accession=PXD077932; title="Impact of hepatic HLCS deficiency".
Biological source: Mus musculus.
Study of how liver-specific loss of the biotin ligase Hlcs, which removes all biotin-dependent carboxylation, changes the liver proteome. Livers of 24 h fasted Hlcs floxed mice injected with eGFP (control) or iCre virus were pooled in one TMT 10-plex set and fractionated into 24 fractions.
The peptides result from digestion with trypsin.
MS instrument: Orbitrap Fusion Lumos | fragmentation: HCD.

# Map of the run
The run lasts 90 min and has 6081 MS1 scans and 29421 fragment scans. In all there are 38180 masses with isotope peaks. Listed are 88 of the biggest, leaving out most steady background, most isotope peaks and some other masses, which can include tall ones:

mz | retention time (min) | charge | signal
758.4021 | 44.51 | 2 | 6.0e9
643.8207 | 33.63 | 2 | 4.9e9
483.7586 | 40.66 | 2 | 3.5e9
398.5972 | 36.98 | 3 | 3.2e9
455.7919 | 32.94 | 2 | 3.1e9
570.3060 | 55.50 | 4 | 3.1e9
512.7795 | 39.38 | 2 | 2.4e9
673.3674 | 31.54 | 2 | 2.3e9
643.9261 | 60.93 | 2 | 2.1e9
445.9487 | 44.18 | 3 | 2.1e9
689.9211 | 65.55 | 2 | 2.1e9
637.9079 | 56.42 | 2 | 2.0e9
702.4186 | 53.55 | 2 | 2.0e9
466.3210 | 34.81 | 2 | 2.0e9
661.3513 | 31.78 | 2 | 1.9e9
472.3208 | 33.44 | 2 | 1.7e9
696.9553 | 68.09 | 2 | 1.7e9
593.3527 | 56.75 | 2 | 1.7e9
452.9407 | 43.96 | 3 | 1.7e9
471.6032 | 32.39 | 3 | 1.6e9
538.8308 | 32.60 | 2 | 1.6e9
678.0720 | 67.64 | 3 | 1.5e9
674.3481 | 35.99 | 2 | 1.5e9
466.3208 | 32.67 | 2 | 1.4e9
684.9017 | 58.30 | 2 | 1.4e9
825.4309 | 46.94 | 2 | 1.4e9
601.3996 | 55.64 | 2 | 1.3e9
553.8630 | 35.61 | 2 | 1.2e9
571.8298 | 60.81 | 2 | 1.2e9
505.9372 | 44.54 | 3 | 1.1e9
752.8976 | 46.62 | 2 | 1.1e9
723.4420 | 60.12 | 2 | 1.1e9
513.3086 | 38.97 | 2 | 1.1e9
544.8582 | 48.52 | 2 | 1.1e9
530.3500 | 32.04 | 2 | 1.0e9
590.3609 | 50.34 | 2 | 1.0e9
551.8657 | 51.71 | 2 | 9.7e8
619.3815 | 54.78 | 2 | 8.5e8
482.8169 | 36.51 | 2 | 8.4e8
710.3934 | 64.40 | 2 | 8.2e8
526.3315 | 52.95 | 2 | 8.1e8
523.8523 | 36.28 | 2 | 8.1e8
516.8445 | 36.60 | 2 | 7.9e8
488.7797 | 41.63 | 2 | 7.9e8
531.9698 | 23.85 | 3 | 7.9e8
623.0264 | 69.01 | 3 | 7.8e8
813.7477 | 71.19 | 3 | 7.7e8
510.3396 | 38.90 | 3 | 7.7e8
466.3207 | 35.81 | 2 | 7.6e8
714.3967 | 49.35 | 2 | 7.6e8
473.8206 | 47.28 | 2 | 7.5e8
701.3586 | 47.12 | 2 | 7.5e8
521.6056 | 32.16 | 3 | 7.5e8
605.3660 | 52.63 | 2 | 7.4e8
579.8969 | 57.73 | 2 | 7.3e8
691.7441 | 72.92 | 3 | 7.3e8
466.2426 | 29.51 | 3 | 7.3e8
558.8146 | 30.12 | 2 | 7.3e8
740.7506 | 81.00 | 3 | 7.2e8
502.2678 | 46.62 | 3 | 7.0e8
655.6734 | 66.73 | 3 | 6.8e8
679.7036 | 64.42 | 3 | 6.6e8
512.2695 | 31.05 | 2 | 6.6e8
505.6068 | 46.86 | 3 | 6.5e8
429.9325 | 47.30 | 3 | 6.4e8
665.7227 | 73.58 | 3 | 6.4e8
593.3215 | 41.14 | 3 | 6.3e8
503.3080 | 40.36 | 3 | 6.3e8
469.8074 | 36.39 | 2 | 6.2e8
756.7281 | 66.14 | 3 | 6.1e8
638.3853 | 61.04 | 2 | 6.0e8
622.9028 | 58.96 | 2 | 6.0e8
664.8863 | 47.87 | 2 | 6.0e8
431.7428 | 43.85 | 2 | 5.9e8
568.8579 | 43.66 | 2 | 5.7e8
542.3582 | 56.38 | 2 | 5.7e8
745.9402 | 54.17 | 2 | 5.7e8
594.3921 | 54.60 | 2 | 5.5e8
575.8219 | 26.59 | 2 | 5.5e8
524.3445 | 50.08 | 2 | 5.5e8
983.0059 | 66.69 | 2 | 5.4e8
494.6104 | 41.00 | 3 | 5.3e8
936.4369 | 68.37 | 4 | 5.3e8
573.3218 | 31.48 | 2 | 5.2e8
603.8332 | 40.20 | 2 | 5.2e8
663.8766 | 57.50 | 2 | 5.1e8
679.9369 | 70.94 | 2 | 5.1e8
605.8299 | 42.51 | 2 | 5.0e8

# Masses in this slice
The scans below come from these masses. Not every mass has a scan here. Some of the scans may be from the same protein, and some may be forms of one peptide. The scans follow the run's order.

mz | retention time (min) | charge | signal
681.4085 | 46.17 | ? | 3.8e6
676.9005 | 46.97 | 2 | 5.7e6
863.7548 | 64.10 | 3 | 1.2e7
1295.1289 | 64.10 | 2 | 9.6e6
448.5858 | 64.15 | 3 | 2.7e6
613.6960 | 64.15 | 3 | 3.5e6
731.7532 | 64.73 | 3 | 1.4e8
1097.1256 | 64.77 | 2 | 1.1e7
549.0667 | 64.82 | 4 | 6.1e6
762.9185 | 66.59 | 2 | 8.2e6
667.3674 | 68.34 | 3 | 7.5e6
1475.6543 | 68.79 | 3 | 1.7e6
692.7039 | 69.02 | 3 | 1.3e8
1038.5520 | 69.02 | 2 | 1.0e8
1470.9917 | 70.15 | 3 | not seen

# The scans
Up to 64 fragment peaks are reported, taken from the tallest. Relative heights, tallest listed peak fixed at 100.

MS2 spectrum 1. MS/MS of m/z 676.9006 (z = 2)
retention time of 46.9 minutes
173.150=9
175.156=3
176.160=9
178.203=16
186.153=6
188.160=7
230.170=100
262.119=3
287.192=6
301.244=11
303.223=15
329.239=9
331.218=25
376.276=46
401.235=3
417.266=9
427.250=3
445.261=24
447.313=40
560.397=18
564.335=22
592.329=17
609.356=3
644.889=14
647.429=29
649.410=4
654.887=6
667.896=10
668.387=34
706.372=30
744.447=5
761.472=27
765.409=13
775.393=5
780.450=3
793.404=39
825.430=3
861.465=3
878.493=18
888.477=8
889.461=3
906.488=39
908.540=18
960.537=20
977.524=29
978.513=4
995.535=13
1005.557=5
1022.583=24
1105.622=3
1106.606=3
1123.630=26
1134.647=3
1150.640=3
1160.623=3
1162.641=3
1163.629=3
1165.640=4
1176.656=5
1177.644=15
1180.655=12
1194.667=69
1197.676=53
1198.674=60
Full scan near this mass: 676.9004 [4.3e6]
Peptide candidates:
  (tmt)-TNFNSLAK(tmt) (prob. 0.99)
What each peak is:
y1	376.28
y2	447.31
y3	560.40
y4	647.43
y5	761.47
y6	908.54
y7	1022.58
b1	331.22
b2	445.26
b3	592.33
b4	706.37
b5	793.40
b6	906.49
b7	977.52
y5-17	744.45
y7-17	1005.56
b2-18	427.25
b5-18	775.39
b6-18	888.48
b6-17	889.46
a1	303.22
a2	417.27
a3	564.34
a5	765.41
a6	878.49
precursor-18^2+	667.90
precursor-17^2+	668.39
int(NF)	262.12
whole tag	230.17

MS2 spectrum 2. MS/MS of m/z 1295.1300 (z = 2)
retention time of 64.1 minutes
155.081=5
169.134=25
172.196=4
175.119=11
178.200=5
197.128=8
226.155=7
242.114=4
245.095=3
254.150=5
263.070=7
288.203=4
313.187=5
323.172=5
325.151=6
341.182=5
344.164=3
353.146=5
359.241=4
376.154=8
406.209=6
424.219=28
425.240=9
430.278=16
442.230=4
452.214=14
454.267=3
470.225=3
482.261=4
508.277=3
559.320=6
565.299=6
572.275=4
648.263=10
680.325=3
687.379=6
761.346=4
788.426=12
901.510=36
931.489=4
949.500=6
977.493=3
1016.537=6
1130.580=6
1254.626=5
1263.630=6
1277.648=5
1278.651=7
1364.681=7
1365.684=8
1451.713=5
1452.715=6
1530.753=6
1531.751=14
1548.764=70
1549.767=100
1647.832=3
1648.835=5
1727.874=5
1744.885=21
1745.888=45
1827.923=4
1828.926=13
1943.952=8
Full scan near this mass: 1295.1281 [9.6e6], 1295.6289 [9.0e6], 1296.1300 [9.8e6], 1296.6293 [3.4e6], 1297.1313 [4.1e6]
Peptide candidates:
  ESGPVLDM(ox)PVPSSFNDITQEAALR (prob. 0.99)
What each peak is:
y1	175.12
y2	288.20
y3	359.24
y4	430.28
y5	559.32
y6	687.38
y7	788.43
y8	901.51
y9	1016.54
y10	1130.58
y11	1277.65
y12	1364.68
y13	1451.71
y14	1548.76
y15	1647.83
y16	1744.89
b5	470.23
y14-18	1530.75
y14-17	1531.75
y16-17	1727.87
y17-64	1827.92
b4-18	353.15
b5-18	452.21
b6-18	565.30
b7-18	680.33
b10-64	977.49
a5	442.23
int(GP)	155.08
int(PV-28)	169.13
int(PV)	197.13
int(SGP)	242.11
int(M(ox)P)	245.10
int(GPV)	254.15
int(DM(ox))	263.07
int(SGPV)	341.18
int(M(ox)PV)	344.16
int(LDM(ox))	376.15
int(PVLD)	425.24
int(PVLDM(ox))	572.28
int(PSSFND)	648.26
y11 isotope	1278.65
y12 isotope	1365.68
y13 isotope	1452.72
y14 isotope	1549.77
y15 isotope	1648.84

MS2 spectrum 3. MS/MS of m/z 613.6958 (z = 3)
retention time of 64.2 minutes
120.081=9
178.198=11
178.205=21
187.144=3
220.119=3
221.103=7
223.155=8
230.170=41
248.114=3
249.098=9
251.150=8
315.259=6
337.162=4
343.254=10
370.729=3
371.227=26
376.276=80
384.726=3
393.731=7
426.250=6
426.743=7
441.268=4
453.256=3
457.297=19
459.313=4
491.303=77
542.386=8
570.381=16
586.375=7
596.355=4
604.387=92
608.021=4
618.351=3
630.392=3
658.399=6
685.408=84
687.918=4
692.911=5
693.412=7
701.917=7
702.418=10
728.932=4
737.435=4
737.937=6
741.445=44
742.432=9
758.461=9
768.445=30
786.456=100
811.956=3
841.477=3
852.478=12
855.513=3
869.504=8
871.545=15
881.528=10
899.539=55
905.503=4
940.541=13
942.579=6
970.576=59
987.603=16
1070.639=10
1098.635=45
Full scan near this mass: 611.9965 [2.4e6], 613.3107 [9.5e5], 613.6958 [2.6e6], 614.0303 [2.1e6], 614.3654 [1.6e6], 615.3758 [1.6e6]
Peptide candidates:
  (tmt)-LNLDTLAQHLDK(tmt) (prob. 0.99)
What each peak is:
y1	376.28
y2	491.30
y3	604.39
y4	741.45
y4^2+	371.23
y5	869.50
y6	940.54
b1	343.25
b2	457.30
b3	570.38
b4	685.41
b5	786.46
b6	899.54
b7	970.58
b8	1098.64
b9^2+	618.35
y3-18	586.38
y5-17	852.48
y5-18^2+	426.25
y5-17^2+	426.74
b5-18	768.45
b6-18	881.53
a1	315.26
a3	542.39
a5	758.46
a6	871.55
a7	942.58
a8	1070.64
precursor-17^3+	608.02
int(HL-28)	223.16
int(HL)	251.15
int(AQH)	337.16
whole tag	230.17

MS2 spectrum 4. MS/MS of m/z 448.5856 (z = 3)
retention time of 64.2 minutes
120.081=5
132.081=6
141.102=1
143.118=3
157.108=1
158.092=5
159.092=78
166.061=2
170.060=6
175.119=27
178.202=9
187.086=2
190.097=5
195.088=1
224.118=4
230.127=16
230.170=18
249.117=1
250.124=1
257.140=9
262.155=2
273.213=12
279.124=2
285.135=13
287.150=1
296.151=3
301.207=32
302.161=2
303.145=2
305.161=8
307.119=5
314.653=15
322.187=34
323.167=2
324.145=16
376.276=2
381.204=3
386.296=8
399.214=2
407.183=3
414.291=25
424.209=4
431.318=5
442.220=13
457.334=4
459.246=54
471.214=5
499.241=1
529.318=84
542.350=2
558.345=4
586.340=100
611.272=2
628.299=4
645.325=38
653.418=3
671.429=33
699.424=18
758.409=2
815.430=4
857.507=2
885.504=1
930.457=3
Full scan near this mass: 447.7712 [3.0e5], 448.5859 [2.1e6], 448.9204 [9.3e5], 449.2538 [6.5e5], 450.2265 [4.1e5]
Peptide candidates:
  (tmt)-ALDGLWHFR (prob. 0.99)
What each peak is:
y1	175.12
y2	322.19
y3	459.25
y3^2+	230.13
y4	645.33
y4^2+	323.17
y5	758.41
y6	815.43
y7	930.46
b1	301.21
b2	414.29
b3	529.32
b4	586.34
b5	699.42
b6	885.50
y1-18	157.11
y1-17	158.09
y2-17	305.16
y3-17	442.22
y4-17	628.30
y4-17^2+	314.65
a1	273.21
a2	386.30
a4	558.35
a5	671.43
a6	857.51
int(HF-28)	257.14
int(HF)	285.14
int(WH-28)	296.15
int(WH)	324.15
int(WHF)	471.21
imm F	120.08
imm W	159.09
whole tag	230.17

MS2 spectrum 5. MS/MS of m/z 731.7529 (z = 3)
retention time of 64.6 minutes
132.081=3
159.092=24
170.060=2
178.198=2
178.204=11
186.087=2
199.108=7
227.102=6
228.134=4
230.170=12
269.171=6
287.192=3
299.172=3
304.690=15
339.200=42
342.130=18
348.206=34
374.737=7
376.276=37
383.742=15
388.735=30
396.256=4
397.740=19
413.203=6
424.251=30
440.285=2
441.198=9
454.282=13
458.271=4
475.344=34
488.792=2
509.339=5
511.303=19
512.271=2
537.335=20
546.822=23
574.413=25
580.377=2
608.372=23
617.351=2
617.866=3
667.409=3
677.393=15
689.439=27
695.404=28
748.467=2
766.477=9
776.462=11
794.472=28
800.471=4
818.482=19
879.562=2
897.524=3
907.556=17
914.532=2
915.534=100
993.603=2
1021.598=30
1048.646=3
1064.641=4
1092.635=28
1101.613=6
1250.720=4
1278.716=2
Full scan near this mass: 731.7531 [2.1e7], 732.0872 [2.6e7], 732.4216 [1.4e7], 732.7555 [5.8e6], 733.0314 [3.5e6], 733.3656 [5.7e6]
Peptide candidates:
  (tmt)-GHIASVLNAWPEDVVK(tmt) (prob. 0.99)
What each peak is:
y1	376.28
y2	475.34
y3	574.41
y4	689.44
y5	818.48
y6	915.53
y6^2+	458.27
y7	1101.61
b1	287.19
b2	424.25
b3	537.34
b3^2+	269.17
b4	608.37
b4^2+	304.69
b5	695.40
b5^2+	348.21
b6	794.47
b6^2+	397.74
b7	907.56
b7^2+	454.28
b8	1021.60
b8^2+	511.30
b9	1092.64
b9^2+	546.82
b10	1278.72
y5-18	800.47
y6-18	897.52
b5-18	677.39
b5-18^2+	339.20
b6-18	776.46
b6-18^2+	388.74
a2	396.26
a3	509.34
a4	580.38
a5	667.41
a6	766.48
a7	879.56
a8	993.60
a9	1064.64
a10	1250.72
int(NA)	186.09
int(PE-28)	199.11
int(PE)	227.10
int(LN)	228.13
int(LNA)	299.17
int(PED)	342.13
int(PEDV)	441.20
imm W	159.09
whole tag	230.17

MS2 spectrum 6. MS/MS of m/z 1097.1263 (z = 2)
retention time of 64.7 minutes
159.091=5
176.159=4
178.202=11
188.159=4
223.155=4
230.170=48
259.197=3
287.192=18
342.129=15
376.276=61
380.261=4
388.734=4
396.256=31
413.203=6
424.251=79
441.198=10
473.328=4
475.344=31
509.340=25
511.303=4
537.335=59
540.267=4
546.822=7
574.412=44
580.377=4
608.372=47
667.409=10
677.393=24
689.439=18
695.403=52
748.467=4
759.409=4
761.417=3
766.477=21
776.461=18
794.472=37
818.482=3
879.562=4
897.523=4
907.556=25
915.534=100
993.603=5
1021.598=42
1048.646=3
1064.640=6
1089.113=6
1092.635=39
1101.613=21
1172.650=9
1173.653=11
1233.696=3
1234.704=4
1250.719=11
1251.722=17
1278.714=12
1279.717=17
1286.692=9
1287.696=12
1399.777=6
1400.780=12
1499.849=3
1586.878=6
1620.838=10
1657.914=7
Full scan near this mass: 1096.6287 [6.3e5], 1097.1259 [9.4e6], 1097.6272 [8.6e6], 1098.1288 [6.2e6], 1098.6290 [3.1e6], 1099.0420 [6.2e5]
Same neutral mass as scan 5, in a different charge state and at about the same time. Shared peaks include that scan's b10, y1, y2, y3, y4, y5, y6 and y7.
Peptide candidates:
  (tmt)-GHIASVLNAWPEDVVK(tmt) (prob. 0.99)
What each peak is:
y1	376.28
y2	475.34
y3	574.41
y4	689.44
y5	818.48
y6	915.53
y7	1101.61
y8	1172.65
y9	1286.69
y10	1399.78
b1	287.19
b2	424.25
b3	537.34
b4	608.37
b5	695.40
b6	794.47
b7	907.56
b8	1021.60
b8^2+	511.30
b9	1092.64
b9^2+	546.82
b10	1278.71
y6-18	897.52
b5-18	677.39
b6-18	776.46
a1	259.20
a2	396.26
a3	509.34
a4	580.38
a5	667.41
a6	766.48
a7	879.56
a8	993.60
a9	1064.64
a10	1250.72
int(PED)	342.13
int(PEDV)	441.20
int(PEDVV)	540.27
imm W	159.09
whole tag	230.17
y8 isotope	1173.65
a10 isotope	1251.72
b10 isotope	1279.72
y9 isotope	1287.70

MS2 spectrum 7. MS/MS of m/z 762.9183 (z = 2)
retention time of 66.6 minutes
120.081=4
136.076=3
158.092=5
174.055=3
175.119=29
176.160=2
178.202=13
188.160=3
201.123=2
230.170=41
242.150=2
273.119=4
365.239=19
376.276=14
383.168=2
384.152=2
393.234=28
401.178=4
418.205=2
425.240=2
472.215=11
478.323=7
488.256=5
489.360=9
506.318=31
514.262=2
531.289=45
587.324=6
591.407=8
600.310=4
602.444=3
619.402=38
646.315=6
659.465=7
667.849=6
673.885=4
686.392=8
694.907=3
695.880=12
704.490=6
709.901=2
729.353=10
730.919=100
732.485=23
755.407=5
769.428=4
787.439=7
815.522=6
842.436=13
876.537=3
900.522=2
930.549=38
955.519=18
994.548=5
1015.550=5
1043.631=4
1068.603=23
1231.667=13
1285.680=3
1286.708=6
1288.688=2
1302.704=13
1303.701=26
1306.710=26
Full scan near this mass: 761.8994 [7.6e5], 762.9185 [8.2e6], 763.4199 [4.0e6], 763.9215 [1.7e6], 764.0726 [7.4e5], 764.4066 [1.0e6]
Peptide candidates:
  (tmt)-YLLLM(ox)DLQDR (prob. 0.99)
What each peak is:
y1	175.12
y3	418.21
y4	531.29
y5	646.32
b1	393.23
b2	506.32
b3	619.40
b4	732.49
b6	994.55
y1-17	158.09
y2-17	273.12
y3-17	401.18
y4-17	514.26
y6-64	729.35
y7-64	842.44
y8-64	955.52
y9-64	1068.60
b5-64	815.52
b6-64	930.55
b7-64	1043.63
a1	365.24
a2	478.32
a3	591.41
a4	704.49
precursor-64^2+	730.92
imm Y	136.08
whole tag	230.17

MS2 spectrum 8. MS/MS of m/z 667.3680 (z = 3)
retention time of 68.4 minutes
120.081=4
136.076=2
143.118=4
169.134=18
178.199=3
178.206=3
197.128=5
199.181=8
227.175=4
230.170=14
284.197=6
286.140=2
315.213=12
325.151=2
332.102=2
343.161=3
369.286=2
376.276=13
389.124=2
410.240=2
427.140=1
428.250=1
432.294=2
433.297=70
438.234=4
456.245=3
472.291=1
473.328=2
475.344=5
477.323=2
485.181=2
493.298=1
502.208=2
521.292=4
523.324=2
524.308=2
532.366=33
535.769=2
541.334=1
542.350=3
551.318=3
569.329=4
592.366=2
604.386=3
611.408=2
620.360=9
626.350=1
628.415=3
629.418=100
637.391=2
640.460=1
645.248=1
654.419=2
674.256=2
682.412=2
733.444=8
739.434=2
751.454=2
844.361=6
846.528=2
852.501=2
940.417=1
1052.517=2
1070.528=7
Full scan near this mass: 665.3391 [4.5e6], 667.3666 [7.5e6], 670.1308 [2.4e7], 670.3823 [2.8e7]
Peptide candidates:
  ILGLGDLGC(cam)NGMGIPVGK(tmt) (prob. 0.99)
What each peak is:
y1	376.28
y2	433.30
y3	532.37
y4	629.42
y4^2+	315.21
y9^2+	551.32
b2	227.18
b3	284.20
b6	569.33
b7	682.41
b8	739.43
b11	1070.53
y4-18	611.41
b11-18	1052.52
a2	199.18
a6	541.33
a7	654.42
int(PV-28)	169.13
int(PV)	197.13
int(LGD)	286.14
int(GC(cam)N)	332.10
int(GLGD)	343.16
int(GC(cam)NG)	389.12
whole tag	230.17

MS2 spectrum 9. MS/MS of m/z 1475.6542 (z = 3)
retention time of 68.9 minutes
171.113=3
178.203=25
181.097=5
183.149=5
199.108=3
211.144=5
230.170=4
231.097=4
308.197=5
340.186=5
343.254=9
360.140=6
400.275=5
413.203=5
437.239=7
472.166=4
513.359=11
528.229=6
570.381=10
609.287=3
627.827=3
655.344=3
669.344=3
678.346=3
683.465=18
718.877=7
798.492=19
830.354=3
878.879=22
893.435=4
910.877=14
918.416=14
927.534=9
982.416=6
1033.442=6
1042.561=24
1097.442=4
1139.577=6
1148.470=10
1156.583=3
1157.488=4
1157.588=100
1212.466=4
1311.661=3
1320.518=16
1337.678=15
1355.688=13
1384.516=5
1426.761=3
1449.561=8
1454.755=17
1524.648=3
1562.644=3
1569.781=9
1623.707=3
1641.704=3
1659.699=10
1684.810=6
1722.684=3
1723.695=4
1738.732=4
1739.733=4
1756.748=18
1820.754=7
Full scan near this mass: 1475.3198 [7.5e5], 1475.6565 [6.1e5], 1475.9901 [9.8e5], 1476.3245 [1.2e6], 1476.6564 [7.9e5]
Peptide candidates:
  (tmt)-LGLGIDEDDPTVDDTSAAVTEEMPPLEGDDDTSRM(ox)EEVD isolated at M+1 (prob. 0.99)
What each peak is:
y8	982.42
y9	1097.44
y10	1212.47
y12	1384.52
y15	1723.70
y16	1820.75
y16^2+	910.88
b1	343.25
b2	400.28
b3	513.36
b4	570.38
b5	683.47
b6	798.49
b7	927.53
b8	1042.56
b9	1157.59
b11	1355.69
b12	1454.76
b13	1569.78
b14	1684.81
y8-64	918.42
y9-64	1033.44
y10-64	1148.47
y12-64	1320.52
y13-64	1449.56
y14-64	1562.64
y15-64	1659.70
y16-64	1756.75
y16-64^2+	878.88
b9-18	1139.58
b11-18	1337.68
a12	1426.76
int(GL)	171.11
int(PT-18)	181.10
int(PL-28)	183.15
int(PT)	199.11
int(PL)	211.14
int(TE)	231.10
int(PPL)	308.20
int(PLE)	340.19
int(TEE)	360.14
int(DPTV)	413.20
int(PPLE)	437.24
int(PTVDD)	528.23
int(PPLEGD)	609.29
whole tag	230.17

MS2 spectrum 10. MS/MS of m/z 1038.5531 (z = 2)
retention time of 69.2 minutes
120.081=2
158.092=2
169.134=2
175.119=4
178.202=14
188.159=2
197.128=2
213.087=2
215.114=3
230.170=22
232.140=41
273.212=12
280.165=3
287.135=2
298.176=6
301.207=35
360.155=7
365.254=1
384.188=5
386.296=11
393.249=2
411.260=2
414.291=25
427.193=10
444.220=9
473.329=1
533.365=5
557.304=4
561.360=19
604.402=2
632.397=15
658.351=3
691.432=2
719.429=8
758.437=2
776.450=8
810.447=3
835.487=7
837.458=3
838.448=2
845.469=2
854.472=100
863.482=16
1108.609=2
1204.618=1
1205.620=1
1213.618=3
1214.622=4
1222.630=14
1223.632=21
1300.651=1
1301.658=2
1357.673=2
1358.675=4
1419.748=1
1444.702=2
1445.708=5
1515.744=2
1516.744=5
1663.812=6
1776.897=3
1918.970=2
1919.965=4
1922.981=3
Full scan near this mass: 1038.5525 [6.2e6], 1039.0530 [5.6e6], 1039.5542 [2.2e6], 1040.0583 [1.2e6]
Peptide candidates:
  (tmt)-AIFASGSPFDPVTLPDGR (prob. 0.99)
What each peak is:
y1	175.12
y2	232.14
y4	444.22
y5	557.30
y6	658.35
y8	854.47
y11	1213.62
y12	1300.65
y13	1357.67
y14	1444.70
y15	1515.74
b1	301.21
b2	414.29
b3	561.36
b4	632.40
b5	719.43
b6	776.45
b7	863.48
b10	1222.63
y1-17	158.09
y2-17	215.11
y4-17	427.19
b6-18	758.44
b7-18	845.47
b10-18	1204.62
a1	273.21
a2	386.30
a3	533.37
a4	604.40
a5	691.43
a7	835.49
int(PV-28)	169.13
int(PV)	197.13
int(DP)	213.09
int(PVT-18)	280.17
int(PVT)	298.18
int(PFD)	360.16
int(PVTL)	411.26
imm F	120.08
whole tag	230.17
b10-18 isotope	1205.62
b10 isotope	1223.63
y12 isotope	1301.66

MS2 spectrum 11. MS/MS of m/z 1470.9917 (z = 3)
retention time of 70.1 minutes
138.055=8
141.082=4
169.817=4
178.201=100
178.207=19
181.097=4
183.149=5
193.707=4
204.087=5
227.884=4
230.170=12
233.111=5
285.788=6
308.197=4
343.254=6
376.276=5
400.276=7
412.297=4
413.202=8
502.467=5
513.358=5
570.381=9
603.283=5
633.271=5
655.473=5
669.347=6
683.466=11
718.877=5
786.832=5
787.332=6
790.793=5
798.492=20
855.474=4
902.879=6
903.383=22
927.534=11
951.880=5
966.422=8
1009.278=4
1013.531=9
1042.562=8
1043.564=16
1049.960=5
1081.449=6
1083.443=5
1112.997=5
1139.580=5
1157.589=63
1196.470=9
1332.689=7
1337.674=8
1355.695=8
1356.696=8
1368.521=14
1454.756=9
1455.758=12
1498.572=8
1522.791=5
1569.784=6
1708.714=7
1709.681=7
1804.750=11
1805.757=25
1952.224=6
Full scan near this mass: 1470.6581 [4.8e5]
Peptide candidates:
  (tmt)-LGLGIDEDDPTVDDTSAAVTEEMPPLEGDDDTSRMEEVD isolated at M+3 (prob. 0.90)
What each peak is:
y2	233.11
y8	966.42
y9	1081.45
y10	1196.47
y12	1368.52
y16	1804.75
y16^2+	902.88
b1	343.25
b2	400.28
b3	513.36
b4	570.38
b5	683.47
b6	798.49
b7	927.53
b8	1042.56
b9	1157.59
b11	1355.70
b12	1454.76
b13	1569.78
b9-18	1139.58
b11-18	1337.67
a5	655.47
int(PPL)	308.20
int(DPTV)	413.20
whole tag	230.17
y16^2+ isotope	903.38
b8 isotope	1043.56
b11 isotope	1356.70
b12 isotope	1455.76
y16 isotope	1805.76

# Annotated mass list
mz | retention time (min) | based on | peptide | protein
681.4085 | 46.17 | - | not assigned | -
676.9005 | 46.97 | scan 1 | (tmt)-TNFNSLAK(tmt) | Abhd11
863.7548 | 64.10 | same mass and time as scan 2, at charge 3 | ESGPVLDM(ox)PVPSSFNDITQEAALR | Gusb
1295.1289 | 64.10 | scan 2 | ESGPVLDM(ox)PVPSSFNDITQEAALR | Gusb
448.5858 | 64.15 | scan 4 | (tmt)-ALDGLWHFR | Gusb
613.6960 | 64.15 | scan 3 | (tmt)-LNLDTLAQHLDK(tmt) | Abhd11
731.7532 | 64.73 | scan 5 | (tmt)-GHIASVLNAWPEDVVK(tmt) | Me1
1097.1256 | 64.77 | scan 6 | (tmt)-GHIASVLNAWPEDVVK(tmt) | Me1
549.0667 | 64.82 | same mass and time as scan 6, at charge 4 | (tmt)-GHIASVLNAWPEDVVK(tmt) | Me1
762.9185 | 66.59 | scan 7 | (tmt)-YLLLM(ox)DLQDR | Me1
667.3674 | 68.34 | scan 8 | ILGLGDLGC(cam)NGMGIPVGK(tmt) | Me1
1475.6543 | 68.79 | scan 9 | (tmt)-LGLGIDEDDPTVDDTSAAVTEEMPPLEGDDDTSRM(ox)EEVD isolated at M+1 | Hsp90aa1
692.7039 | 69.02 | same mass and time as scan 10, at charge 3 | (tmt)-AIFASGSPFDPVTLPDGR | Me1
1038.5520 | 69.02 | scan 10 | (tmt)-AIFASGSPFDPVTLPDGR | Me1
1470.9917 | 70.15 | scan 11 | (tmt)-LGLGIDEDDPTVDDTSAAVTEEMPPLEGDDDTSRMEEVD isolated at M+3 | Hsp90aa1

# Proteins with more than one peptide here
- Scans 1 and 3: 2 peptides of sn-1-specific diacylglycerol lipase ABHD11 (Abhd11, Q8K4F5). These scans cover residues 72-79 and 226-237 of its 307 residues.
- Scans 2 and 4: 2 peptides of Beta-glucuronidase (Gusb, P12265). These scans cover residues 40-48 and 70-93 of its 648 residues.
- Scans 5, 6, 7, 8 and 10: 4 peptides of NADP-dependent malic enzyme (Me1, P06801). These scans cover residues 72-81, 131-146, 156-173 and 428-445 of its 572 residues.